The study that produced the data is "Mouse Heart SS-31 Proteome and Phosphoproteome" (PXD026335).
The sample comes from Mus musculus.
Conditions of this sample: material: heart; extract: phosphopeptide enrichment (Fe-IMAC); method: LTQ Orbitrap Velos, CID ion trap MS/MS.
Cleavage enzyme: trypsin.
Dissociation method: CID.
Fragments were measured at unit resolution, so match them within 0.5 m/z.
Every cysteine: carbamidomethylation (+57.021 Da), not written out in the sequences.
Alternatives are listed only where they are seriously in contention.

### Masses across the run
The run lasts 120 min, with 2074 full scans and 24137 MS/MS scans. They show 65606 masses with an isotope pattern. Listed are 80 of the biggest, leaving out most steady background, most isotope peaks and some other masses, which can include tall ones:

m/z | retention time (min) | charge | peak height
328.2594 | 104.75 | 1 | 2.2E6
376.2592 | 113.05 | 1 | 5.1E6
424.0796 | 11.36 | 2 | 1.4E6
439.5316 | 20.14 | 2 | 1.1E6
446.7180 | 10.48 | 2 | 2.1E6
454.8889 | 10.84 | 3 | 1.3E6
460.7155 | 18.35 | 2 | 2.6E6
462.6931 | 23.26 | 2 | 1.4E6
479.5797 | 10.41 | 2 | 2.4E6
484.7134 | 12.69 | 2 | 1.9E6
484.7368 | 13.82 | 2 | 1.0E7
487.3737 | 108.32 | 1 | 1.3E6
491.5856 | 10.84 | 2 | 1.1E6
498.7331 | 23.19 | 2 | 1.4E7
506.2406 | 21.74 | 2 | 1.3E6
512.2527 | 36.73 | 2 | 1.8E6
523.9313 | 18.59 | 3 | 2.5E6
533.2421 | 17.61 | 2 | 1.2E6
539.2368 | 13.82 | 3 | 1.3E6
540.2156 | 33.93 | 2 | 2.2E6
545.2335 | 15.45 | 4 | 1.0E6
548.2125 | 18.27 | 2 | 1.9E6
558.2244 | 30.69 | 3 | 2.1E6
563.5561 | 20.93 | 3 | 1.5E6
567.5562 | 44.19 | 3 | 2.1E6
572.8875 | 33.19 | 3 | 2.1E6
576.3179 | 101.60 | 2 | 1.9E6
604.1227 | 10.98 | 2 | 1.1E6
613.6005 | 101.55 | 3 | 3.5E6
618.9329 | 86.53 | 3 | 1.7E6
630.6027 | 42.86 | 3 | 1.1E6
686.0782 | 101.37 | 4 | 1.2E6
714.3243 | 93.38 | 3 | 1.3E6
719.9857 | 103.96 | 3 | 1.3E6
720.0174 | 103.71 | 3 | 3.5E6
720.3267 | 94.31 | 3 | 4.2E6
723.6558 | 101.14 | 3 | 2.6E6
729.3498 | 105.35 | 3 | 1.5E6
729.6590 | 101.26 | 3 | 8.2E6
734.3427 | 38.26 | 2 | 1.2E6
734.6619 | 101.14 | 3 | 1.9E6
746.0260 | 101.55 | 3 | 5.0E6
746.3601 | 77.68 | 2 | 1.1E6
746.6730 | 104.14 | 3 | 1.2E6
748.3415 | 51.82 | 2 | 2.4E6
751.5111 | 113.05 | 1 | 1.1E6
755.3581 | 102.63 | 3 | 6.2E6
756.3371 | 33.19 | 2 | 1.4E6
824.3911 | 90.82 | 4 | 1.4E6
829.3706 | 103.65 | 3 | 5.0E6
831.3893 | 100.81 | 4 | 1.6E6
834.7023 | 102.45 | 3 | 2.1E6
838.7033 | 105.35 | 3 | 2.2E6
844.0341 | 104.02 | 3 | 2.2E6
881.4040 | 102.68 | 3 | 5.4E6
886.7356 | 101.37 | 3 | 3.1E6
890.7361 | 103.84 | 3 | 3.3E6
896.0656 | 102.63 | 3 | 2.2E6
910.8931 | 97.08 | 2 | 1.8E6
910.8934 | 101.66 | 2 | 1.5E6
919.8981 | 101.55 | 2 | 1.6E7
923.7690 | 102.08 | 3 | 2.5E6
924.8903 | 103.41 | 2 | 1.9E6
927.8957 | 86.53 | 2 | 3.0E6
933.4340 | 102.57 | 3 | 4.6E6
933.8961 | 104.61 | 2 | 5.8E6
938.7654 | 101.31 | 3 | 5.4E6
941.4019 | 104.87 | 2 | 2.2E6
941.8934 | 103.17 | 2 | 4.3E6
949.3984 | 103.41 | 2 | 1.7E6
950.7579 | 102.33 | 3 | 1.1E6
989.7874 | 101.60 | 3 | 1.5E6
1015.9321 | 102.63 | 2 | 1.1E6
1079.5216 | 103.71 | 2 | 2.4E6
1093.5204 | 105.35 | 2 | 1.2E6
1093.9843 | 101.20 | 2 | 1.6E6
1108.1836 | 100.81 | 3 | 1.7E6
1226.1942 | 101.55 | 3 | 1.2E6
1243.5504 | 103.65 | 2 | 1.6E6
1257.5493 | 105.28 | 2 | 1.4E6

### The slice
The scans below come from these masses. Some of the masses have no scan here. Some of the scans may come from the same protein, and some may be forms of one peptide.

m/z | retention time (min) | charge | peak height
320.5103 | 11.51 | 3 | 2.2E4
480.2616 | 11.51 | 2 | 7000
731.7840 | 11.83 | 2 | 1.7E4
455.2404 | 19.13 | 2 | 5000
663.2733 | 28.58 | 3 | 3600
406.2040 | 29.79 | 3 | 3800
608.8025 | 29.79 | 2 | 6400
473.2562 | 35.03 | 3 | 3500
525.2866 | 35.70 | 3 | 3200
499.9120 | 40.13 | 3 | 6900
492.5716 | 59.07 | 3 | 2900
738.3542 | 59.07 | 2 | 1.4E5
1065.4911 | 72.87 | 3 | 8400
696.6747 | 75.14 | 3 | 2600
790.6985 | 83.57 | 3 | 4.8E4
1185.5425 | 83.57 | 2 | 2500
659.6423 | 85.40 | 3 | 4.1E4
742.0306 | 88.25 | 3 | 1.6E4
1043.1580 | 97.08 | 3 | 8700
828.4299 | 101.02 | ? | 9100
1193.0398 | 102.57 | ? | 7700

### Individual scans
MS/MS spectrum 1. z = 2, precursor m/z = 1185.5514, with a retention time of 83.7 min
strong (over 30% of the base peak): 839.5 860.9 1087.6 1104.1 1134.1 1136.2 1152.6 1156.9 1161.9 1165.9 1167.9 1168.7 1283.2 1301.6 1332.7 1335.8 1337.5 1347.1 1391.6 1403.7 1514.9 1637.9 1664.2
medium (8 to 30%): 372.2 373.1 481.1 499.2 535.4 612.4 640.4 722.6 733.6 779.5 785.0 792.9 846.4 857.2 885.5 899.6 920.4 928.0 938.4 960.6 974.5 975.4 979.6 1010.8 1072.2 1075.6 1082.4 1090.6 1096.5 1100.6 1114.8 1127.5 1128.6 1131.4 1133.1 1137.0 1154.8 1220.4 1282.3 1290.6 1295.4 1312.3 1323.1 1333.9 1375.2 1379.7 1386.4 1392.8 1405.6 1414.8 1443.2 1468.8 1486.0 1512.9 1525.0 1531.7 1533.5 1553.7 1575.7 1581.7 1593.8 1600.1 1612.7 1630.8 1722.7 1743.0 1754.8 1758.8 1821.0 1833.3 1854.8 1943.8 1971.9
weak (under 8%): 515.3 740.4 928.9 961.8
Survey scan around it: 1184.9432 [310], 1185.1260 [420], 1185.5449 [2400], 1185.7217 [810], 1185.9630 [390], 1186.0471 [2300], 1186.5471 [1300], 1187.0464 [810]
Rank 1: (+27.99)-NDLQLQVQAEQDNLNDAEER
Match probability: 0.85
Fragment assignments: b4+ = 499.2, b5+ = 612.4, b6+ = 740.4, b7+ = 839.5, y7+ = 846.4, y8+ = 960.6, y9+ = 1075.6, y19++ = 1114.8, y11+ = 1332.7, y12+ = 1403.7, y13+ = 1531.7, y14+ = 1630.8, b14+ = 1637.9, y15+ = 1758.8

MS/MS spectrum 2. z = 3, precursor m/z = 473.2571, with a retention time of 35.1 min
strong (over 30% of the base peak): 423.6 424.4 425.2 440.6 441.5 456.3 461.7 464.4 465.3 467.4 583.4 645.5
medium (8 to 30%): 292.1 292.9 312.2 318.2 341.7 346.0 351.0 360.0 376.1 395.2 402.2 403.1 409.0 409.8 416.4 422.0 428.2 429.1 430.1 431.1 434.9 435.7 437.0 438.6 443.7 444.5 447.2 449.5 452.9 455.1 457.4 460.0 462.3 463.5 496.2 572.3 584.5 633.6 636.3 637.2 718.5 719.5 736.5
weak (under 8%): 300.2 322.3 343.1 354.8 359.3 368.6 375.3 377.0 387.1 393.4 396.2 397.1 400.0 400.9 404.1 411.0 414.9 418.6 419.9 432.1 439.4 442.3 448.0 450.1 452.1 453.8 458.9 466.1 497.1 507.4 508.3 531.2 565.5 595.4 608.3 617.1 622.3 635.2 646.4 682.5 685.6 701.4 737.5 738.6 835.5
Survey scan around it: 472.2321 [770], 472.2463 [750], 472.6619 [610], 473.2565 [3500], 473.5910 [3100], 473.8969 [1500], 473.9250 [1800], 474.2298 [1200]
Rank 1: KGSSFQTVSALHR
Match probability: 0.99
Fragment assignments: y2+ = 312.2, b6++ = 318.2, y6++ = 341.7, y8++ = 456.3, b9++ = 461.7, precursor-H2O+++ = 467.4, y4+ = 496.2, y4+ isotope = 497.1, b5+ = 507.4, y5+ = 583.4, y5+ isotope = 584.5, y12++ = 645.5, y6+ = 682.5, b7+ = 736.5, b7+ isotope = 737.5, b8+ = 835.5

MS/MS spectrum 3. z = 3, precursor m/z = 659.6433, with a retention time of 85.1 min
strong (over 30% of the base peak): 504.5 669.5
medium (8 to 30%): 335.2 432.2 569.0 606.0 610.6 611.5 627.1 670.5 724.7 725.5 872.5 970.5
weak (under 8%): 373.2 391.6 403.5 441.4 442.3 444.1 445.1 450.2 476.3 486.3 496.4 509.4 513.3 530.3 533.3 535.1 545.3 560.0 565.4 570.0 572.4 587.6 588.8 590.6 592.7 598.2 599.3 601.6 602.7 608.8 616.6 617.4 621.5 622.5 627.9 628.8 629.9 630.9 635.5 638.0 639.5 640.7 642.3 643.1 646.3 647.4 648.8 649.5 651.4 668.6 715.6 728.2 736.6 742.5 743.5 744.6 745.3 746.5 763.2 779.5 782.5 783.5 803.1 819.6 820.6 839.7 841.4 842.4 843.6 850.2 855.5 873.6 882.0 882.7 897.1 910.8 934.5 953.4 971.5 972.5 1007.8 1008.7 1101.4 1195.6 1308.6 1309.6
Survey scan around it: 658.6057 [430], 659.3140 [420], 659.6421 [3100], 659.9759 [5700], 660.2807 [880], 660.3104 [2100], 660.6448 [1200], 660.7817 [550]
Rank 1: S(+79.97)QSFPDVEPQLPQAPTR
Match probability: 0.80
Close rivals: SQS(+79.97)FPDVEPQLPQAPTR (confidence 0.20)
Too few site-determining ions to place the modification firmly.
Fragment assignments, taking the likeliest candidate: y6++ = 335.2, y3+ = 373.2, b4-H3PO4+ = 432.2, y9++ = 504.5, b4+ = 530.3, y10++ = 569.0, y5+ = 572.4, b11-H3PO4++ = 606.0, y6-H2O+ = 651.4, y6+ = 669.5, y6+ isotope = 670.5, y13++ = 724.7, b7-H3PO4+ = 743.5, y7+ = 782.5, b7+ = 841.4, b8-H3PO4+ = 872.5, b8-H3PO4+ isotope = 873.6, b8+ = 970.5, b8+ isotope = 971.5, b10+ = 1195.6, b11+ = 1308.6, b11+ isotope = 1309.6

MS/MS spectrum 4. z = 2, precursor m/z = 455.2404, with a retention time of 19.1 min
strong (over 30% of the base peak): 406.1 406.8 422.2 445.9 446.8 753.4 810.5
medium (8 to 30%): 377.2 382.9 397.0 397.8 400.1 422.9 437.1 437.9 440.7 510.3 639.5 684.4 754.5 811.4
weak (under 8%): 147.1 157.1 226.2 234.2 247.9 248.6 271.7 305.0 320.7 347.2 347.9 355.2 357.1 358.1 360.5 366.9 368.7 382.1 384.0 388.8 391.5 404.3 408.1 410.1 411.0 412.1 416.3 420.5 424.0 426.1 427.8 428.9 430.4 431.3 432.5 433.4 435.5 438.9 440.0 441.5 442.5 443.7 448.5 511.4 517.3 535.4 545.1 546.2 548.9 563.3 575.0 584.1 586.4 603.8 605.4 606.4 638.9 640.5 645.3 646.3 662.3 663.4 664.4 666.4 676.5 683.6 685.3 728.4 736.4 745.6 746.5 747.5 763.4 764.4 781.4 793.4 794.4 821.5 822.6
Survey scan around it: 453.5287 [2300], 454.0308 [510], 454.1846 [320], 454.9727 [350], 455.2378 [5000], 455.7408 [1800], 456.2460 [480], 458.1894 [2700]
Rank 1: VGNEYVTK
Match probability: 0.90
Fragment assignments: y1+ = 147.1, b2+ = 157.1, y6++ = 377.2, y7-H2O++ = 397.0, b4+ = 400.1, y7++ = 406.1, precursor-H2O++ = 445.9, y4+ = 510.3, y4+ isotope = 511.4, b5+ = 563.3, y5+ = 639.5, y5+ isotope = 640.5, b6-NH3+ = 645.3, b6-NH3+ isotope = 646.3, b6+ = 662.3, b6+ isotope = 663.4, y6+ = 753.4, y6+ isotope = 754.5, b7+ = 763.4, b7+ isotope = 764.4, y7+ = 810.5, y7+ isotope = 811.4

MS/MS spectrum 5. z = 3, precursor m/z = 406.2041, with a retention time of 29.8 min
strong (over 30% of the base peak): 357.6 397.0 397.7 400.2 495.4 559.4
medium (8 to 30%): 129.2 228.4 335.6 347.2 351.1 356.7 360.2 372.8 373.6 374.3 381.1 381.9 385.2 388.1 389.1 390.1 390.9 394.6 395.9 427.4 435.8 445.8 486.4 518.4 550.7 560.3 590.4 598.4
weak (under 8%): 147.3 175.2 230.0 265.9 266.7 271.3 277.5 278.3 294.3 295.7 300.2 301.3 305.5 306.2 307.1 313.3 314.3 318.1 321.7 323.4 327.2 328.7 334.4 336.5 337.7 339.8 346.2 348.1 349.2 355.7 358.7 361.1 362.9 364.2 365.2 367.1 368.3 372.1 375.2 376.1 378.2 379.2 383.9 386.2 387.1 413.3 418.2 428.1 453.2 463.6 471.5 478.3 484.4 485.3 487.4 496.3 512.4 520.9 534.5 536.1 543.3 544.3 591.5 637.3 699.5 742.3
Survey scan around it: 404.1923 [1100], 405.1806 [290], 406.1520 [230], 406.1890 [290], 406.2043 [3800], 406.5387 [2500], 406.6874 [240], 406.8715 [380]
Rank 1: VKVGNEY(+79.97)VTK
Match probability: 0.99
Fragment assignments: y1-H2O+ = 129.2, y1+ = 147.3, b2+ = 228.4, y3+ = 347.2, y5++ = 360.2, b7++ = 435.8, y7++ = 445.8, y8++ = 495.4, y9++ = 559.4, y4+ = 590.4, y4+ isotope = 591.5

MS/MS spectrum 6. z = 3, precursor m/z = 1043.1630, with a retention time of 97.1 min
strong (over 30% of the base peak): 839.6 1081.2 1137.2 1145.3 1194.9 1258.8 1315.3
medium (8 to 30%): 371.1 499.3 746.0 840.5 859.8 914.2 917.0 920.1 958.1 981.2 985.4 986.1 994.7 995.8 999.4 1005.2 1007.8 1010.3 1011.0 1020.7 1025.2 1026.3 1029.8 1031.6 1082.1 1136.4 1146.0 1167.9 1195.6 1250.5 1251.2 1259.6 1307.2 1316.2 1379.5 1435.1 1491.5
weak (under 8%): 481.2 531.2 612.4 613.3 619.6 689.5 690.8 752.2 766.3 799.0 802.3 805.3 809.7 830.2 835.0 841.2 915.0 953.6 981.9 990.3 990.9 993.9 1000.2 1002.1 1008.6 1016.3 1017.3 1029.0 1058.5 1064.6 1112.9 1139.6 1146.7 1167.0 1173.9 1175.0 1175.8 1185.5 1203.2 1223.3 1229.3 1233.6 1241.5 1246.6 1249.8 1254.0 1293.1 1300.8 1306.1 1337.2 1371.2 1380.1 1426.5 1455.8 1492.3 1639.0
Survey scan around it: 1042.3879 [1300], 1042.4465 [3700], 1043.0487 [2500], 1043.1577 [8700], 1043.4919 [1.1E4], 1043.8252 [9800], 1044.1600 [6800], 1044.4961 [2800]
Rank 1: (+27.99)-NDLQLQVQAEQDNLNDAEERCDQLIK
Match probability: 0.85
Fragment assignments: b3+ = 371.1, b4-H2O+ = 481.2, b4+ = 499.3, b5+ = 612.4, y12++ = 746.0, y13++ = 802.3, b7+ or y21+++ = 839.6, y14++ = 859.8, y15++ = 917.0, y23+++ = 920.1, y16++ = 981.2, b18-H2O++ = 1025.2, y18++ = 1081.2, y19++ = 1145.3, y20++ = 1194.9, y21++ = 1258.8, y22++ = 1315.3, y23++ = 1379.5, b24++ = 1435.1, b25++ = 1491.5

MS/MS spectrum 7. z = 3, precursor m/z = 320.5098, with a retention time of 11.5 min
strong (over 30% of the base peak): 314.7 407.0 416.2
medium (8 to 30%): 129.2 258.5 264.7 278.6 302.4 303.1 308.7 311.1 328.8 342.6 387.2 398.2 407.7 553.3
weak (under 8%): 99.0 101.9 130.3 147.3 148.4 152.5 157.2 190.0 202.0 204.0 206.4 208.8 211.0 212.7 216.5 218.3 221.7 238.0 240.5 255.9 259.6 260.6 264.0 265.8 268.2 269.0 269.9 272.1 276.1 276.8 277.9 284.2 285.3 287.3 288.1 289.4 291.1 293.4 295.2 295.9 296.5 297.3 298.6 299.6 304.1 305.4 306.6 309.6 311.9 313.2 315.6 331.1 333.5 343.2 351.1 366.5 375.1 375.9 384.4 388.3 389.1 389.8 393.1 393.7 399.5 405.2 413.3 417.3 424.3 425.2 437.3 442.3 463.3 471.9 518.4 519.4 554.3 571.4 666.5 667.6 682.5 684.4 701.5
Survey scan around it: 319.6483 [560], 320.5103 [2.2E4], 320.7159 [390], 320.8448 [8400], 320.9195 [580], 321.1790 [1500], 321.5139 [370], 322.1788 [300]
Rank 1: (+27.99)-RKELEEK
Match probability: 0.90
Fragment assignments: y1-H2O+ = 129.2, y2+ = 276.1, b4++ = 278.6, b2+ = 313.2, precursor-H2O+++ = 314.7, b5++ = 342.6, y3-H2O+ = 387.2, b6-H2O++ = 398.2, y3+ = 405.2, b6++ = 407.0, b3+ = 442.3, y4+ = 518.4, y4+ isotope = 519.4, b5+ = 684.4

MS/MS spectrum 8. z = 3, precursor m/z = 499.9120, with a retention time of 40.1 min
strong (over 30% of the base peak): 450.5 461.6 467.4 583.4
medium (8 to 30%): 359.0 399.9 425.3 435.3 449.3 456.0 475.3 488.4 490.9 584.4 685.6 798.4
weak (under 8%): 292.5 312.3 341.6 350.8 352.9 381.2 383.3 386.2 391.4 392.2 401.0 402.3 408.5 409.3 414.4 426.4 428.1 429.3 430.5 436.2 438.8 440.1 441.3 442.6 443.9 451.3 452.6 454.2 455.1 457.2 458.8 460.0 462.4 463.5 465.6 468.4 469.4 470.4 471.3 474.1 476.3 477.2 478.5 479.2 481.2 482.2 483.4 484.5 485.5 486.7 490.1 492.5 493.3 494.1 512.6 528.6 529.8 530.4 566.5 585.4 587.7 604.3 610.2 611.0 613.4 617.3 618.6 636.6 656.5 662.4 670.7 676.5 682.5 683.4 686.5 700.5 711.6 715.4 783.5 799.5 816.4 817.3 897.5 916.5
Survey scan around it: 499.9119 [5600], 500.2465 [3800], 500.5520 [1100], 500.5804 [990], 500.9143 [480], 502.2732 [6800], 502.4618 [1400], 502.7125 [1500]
Against scan 2, this peptide measures about 79.96 Da heavier. Shared peaks include scan 2's y2+, y5+ and y6+. Shifted by that mass, divided by the ion's charge: that scan's b7+ to 816.4, y12++ to 685.6.
Rank 1: KGS(+79.97)SFQTVSALHR
Match probability: 0.80
Close rivals: KGSS(+79.97)FQTVSALHR (confidence 0.20)
Too few site-determining ions to place the modification firmly.
Fragment assignments, taking the likeliest candidate: y2+ = 312.3, b7-H2O++ = 399.9, y3+ = 425.3, y3+ isotope = 426.4, b8-H2O++ = 449.3, precursor-H3PO4+++ = 467.4, b10-H3PO4++ = 488.4, y5+ = 583.4, y5+ isotope = 584.4, b12-H3PO4++ = 613.4, y6+ = 682.5, y6+ isotope = 683.4, y12++ = 685.6, b6+ = 715.4, y7+ = 783.5, b7-H2O+ = 798.4, b7-H2O+ isotope = 799.5, b7+ = 816.4, b7+ isotope = 817.3

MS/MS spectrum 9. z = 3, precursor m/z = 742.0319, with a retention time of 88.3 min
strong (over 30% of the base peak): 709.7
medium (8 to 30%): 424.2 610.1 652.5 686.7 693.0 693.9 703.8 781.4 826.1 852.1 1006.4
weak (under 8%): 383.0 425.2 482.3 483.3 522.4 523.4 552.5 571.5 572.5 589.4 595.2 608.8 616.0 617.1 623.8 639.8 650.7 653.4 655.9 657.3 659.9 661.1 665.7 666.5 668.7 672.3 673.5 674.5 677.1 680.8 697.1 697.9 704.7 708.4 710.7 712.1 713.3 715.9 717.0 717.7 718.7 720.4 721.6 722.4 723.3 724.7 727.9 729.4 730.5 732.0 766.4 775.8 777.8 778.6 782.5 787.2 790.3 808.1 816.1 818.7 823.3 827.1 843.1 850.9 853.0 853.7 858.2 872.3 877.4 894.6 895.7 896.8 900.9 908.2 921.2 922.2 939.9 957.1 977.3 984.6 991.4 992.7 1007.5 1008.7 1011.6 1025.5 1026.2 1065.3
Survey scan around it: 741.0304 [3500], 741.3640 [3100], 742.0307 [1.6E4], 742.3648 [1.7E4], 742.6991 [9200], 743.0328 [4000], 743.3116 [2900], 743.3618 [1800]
Rank 1: PSRT(+79.97)PEEEPLNLEGLVAHR
Match probability: 0.65
Close rivals: PS(+79.97)RTPEEEPLNLEGLVAHR (confidence 0.35)
Too few site-determining ions to place the modification firmly.
Fragment assignments, taking the likeliest candidate: b4-H3PO4+ = 424.2, b4-H3PO4+ isotope = 425.2, y4+ = 482.3, y4+ isotope = 483.3, y11++ = 610.1, y6+ = 652.5, y6+ isotope = 653.4, y18-H2O+++ = 703.8, precursor-H3PO4+++ = 709.7, y7+ = 781.4, y7+ isotope = 782.5, y15++ = 852.1, y8+ = 894.6, y8+ isotope = 895.7, b8+ = 1006.4, b8+ isotope = 1007.5, y9+ = 1008.7

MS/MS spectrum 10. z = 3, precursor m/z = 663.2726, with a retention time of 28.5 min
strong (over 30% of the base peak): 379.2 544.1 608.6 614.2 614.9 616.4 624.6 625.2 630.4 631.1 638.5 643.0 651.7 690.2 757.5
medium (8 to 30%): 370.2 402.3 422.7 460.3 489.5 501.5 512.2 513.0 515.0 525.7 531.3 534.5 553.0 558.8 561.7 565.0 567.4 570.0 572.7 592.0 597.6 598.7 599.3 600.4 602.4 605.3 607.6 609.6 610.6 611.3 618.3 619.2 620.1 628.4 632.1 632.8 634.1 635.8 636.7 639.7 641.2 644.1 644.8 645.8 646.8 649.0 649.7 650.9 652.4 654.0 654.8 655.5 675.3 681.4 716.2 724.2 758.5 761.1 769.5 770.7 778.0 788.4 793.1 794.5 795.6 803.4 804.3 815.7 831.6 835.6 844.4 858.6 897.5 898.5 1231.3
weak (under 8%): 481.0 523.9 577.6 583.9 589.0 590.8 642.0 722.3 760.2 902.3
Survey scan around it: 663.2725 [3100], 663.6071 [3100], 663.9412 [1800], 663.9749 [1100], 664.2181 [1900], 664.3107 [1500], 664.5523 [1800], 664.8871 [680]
Rank 1: AAS(+79.97)DGQYENQSPEATSPR
Match probability: 0.90
Fragment assignments: y7++ = 379.2, y4+ = 460.3, b6-H3PO4+ = 512.2, b10-H3PO4++ = 523.9, y5+ = 531.3, y10++ = 544.1, b11-H3PO4++ = 567.4, b10++ = 572.7, y11++ = 608.6, b11++ = 616.4, precursor-H3PO4+++ = 631.1, b7-H3PO4+ = 675.3, y12++ = 690.2, y7+ = 757.5, y7+ isotope = 758.5, y8+ = 844.4, b17-H3PO4++ or b16++ = 858.6, b8+ = 902.3, b11+ = 1231.3

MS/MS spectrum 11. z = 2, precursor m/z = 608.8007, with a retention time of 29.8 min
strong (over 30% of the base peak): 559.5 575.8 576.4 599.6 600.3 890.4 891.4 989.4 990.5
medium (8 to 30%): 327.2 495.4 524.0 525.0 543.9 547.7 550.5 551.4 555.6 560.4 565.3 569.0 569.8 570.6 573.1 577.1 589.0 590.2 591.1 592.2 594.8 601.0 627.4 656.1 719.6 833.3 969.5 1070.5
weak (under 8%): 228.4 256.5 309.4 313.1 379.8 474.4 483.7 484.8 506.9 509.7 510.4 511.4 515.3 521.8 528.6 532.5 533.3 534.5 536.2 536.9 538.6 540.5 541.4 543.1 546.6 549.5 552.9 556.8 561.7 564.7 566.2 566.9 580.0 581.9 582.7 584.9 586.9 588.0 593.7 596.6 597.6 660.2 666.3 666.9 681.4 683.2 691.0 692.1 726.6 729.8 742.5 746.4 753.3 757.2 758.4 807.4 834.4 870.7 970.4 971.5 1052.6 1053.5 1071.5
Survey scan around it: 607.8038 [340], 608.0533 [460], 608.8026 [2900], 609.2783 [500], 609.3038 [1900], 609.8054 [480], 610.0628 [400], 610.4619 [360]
Same neutral mass as scan 5, at another charge and at about the same time. Recurring here: scan 5's y4+, y8++ and y9++.
Rank 1: VKVGNEY(+79.97)VTK
Match probability: 0.99
Fragment assignments: b3+ = 327.2, y8++ = 495.4, y9++ = 559.5, y4-NH3+ = 573.1, y4+ = 590.2, precursor-H2O++ = 599.6, b6+ = 627.4, y6+ = 833.3, y6+ isotope = 834.4, y7+ = 890.4, y7+ isotope = 891.4, b8+ = 969.5, b8+ isotope = 970.4, y8+ = 989.4, y8+ isotope = 990.5, b9-H2O+ = 1052.6, b9+ = 1070.5, b9+ isotope = 1071.5

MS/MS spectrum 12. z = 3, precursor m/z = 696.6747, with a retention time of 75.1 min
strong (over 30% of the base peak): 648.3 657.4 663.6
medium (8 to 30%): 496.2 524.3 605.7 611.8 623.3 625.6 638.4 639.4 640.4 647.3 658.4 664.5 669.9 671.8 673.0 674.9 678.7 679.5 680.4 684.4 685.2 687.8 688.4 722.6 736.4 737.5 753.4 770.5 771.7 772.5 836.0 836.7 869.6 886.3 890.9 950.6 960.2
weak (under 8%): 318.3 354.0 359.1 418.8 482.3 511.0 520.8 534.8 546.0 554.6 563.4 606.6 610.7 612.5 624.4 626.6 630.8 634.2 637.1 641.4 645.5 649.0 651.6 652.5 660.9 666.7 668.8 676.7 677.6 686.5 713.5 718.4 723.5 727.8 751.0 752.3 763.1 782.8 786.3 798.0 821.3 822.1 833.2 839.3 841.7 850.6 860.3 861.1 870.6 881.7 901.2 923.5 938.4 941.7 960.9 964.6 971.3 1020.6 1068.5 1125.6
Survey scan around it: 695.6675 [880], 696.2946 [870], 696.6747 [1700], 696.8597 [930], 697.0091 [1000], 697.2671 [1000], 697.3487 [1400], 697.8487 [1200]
Rank 1: GMEEVVGHTQGPLDGSLYAK
Match probability: 0.99
Fragment assignments: b3+ = 318.3, b12++ = 611.8, y12++ = 625.6, y6+ = 638.4, b7-H2O+ = 684.4, y14++ = 722.6, y7-NH3+ = 736.4, y7-NH3+ isotope = 737.5, y7+ = 753.4, b8+ = 839.3, y17++ = 886.3, y18++ = 950.6, y10+ = 1020.6, b10+ = 1068.5, b11+ = 1125.6

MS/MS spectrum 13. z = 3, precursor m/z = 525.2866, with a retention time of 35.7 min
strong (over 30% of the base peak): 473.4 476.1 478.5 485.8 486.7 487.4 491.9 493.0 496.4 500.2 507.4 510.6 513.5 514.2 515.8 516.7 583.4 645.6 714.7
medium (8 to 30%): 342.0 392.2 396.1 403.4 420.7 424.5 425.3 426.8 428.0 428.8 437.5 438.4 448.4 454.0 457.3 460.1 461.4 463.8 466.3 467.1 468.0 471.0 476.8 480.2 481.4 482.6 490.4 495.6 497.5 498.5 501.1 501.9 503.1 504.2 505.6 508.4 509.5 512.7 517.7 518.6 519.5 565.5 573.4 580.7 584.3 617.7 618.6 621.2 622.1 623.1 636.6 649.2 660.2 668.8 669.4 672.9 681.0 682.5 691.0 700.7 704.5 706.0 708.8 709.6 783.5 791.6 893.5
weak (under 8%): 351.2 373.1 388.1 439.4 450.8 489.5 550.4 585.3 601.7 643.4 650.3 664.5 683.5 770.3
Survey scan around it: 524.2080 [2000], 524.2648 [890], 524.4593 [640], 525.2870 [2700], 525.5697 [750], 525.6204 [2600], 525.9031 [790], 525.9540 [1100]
Against scan 2, the neutral mass is about 156.09 Da heavier. Recurring here: scan 2's y4+, y5+, y6+ and y12++.
Rank 1: (+27.99)-KKGSSFQTVSALHR
Match probability: 0.65
Close rivals: K(+27.99)KGSSFQTVSALHR (confidence 0.15)
Too few site-determining ions to place the modification firmly.
Fragment assignments, taking the likeliest candidate: y7++ = 392.2, y3+ = 425.3, y13+++ = 473.4, y4+ = 496.4, y4+ isotope = 497.5, y10++ = 573.4, y5+ = 583.4, y5+ isotope = 584.3, y12++ = 645.6, y6-H2O+ = 664.5, y6+ = 682.5, y13++ = 709.6, y7+ = 783.5, b7+ = 791.6

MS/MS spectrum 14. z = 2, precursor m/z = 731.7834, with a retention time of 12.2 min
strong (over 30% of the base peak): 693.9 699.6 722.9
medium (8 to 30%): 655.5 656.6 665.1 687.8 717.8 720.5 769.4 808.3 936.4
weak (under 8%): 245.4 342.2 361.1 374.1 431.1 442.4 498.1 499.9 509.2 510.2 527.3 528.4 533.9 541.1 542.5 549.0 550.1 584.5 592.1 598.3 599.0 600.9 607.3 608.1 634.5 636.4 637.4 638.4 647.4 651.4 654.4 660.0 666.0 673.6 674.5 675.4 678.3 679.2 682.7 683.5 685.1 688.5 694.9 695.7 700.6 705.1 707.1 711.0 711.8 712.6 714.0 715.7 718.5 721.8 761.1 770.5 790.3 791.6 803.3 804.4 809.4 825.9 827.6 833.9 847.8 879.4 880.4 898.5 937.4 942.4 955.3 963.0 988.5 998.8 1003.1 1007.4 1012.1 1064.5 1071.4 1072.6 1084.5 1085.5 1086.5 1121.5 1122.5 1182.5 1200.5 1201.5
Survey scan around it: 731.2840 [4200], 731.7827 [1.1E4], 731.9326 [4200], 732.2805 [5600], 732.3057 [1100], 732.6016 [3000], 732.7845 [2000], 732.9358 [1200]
Rank 1: (+27.99)-KGQGGAGAGDDEEED
Match probability: 0.80
Fragment assignments: b3+ = 342.2, b6-H2O+ = 509.2, b6+ = 527.3, b6+ isotope = 528.4, y5+ = 636.4, b8-H2O+ = 637.4, b8+ = 655.5, precursor-H2O++ = 722.9, y7-H2O+ = 790.3, y7+ = 808.3, y8+ = 879.4, y9+ = 936.4, y9+ isotope = 937.4, y10+ = 1007.4, b12+ = 1071.4, b12+ isotope = 1072.6, y12+ = 1121.5, y12+ isotope = 1122.5, b13+ = 1200.5, b13+ isotope = 1201.5

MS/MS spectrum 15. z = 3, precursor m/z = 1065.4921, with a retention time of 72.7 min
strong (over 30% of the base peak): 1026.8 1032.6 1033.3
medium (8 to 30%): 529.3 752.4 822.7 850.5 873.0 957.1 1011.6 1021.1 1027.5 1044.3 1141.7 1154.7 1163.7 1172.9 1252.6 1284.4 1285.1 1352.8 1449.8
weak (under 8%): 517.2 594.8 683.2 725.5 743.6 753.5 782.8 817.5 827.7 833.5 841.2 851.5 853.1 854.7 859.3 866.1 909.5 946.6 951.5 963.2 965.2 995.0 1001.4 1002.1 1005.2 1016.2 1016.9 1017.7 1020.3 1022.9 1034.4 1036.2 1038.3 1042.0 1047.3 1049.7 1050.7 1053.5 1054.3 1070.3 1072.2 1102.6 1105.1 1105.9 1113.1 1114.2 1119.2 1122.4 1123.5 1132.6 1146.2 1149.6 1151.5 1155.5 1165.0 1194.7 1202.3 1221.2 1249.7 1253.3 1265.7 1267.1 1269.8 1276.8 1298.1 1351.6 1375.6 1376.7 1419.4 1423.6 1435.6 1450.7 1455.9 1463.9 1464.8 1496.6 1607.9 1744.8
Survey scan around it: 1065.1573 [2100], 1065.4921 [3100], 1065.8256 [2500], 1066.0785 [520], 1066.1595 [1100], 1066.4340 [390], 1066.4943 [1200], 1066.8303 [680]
Rank 1: QVMGPSGPGFHGNVVSGHPASAATTPGS(+79.97)PSLGR
Match probability: 0.85
Fragment assignments: y5+ = 529.3, y8-H3PO4+ = 752.4, y17++ = 822.7, y8+ = 850.5, y8+ isotope = 851.5, y9+ = 951.5, y20++ = 965.2, b22-H2O++ = 1027.5, precursor-H3PO4+++ = 1032.6, y22++ = 1050.7, y23-H3PO4++ = 1070.3, b23++ = 1072.2, y23++ = 1119.2, y11+ = 1123.5, y12+ = 1194.7, y26++ = 1269.8, b28-H3PO4++ = 1285.1, y14+ = 1352.8, y15+ = 1449.8, y15+ isotope = 1450.7

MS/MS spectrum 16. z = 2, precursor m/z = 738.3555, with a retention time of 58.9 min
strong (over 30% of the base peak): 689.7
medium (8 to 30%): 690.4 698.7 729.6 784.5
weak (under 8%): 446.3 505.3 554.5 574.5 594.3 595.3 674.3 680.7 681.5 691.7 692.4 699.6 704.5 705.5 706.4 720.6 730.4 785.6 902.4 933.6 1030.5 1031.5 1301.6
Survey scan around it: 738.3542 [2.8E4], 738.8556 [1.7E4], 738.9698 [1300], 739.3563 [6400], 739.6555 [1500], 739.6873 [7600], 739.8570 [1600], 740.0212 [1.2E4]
Rank 1: (-17.03)-QQERS(+79.97)PLQSLAR
Match probability: 0.99
Fragment assignments: y4+ = 446.3, b5-H3PO4+ = 594.3, b5-H3PO4+ isotope = 595.3, b5-H2O+ = 674.3, precursor-H3PO4++ = 689.7, b5+ = 692.4, precursor-H2O++ = 729.6, y7+ = 784.5, y7+ isotope = 785.6, b8+ = 1030.5, b8+ isotope = 1031.5, b11+ = 1301.6

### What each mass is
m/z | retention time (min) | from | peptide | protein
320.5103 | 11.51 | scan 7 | (+27.99)-RKELEEK | Myh6 (or a close relative)
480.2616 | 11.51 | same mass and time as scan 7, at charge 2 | (+27.99)-RKELEEK | Myh6 (or a close relative)
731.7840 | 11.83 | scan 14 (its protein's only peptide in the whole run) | (+27.99)-KGQGGAGAGDDEEED (uncertain) | Rps9, if the peptide is right (rests on one peptide)
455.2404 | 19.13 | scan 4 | VGNEYVTK | Myh6 (or a close relative)
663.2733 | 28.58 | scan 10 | AAS(+79.97)DGQYENQSPEATSPR | Tns1
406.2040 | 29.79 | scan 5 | VKVGNEY(+79.97)VTK | Myh6 (or a close relative)
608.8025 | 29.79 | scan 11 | VKVGNEY(+79.97)VTK | Myh6 (or a close relative)
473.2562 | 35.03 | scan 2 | KGSSFQTVSALHR | Myh6 (or a close relative)
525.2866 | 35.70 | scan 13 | (+27.99)-KKGSSFQTVSALHR (site uncertain) | Myh6 (or a close relative)
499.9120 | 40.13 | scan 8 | KGS(+79.97)SFQTVSALHR (site uncertain) | Myh6 (or a close relative)
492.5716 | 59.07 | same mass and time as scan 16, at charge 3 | (-17.03)-QQERS(+79.97)PLQSLAR | Tns1
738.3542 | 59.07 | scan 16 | (-17.03)-QQERS(+79.97)PLQSLAR | Tns1
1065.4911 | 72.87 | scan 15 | QVMGPSGPGFHGNVVSGHPASAATTPGS(+79.97)PSLGR | Tns1
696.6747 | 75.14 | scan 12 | GMEEVVGHTQGPLDGSLYAK | Tns1
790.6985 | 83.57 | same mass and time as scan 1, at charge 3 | (+27.99)-NDLQLQVQAEQDNLNDAEER | Myh6
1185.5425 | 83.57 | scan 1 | (+27.99)-NDLQLQVQAEQDNLNDAEER | Myh6
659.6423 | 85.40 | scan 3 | S(+79.97)QSFPDVEPQLPQAPTR (site uncertain) | Tns1
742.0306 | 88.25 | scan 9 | PSRT(+79.97)PEEEPLNLEGLVAHR (site uncertain) | Tns1
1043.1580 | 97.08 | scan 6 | (+27.99)-NDLQLQVQAEQDNLNDAEERCDQLIK | Myh6
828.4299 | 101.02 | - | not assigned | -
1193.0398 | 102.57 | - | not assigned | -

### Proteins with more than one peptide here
- Scans 1, 2, 4, 5, 6, 7, 8, 11 and 13: 7 peptides of Myosin-6 (Myh6, Q02566). These scans cover residues 405-414, 641-654, 872-878 and 887-912 of its 1938 residues. 5 of the peptides could also come from a close relative.
- Scans 3, 9, 10, 12, 15 and 16: 6 peptides of Tensin-1 (Tns1, E9Q0S6). These scans cover residues 520-539, 790-806, 832-843, 1012-1030, 1052-1069 and 1370-1402 of its 1888 residues.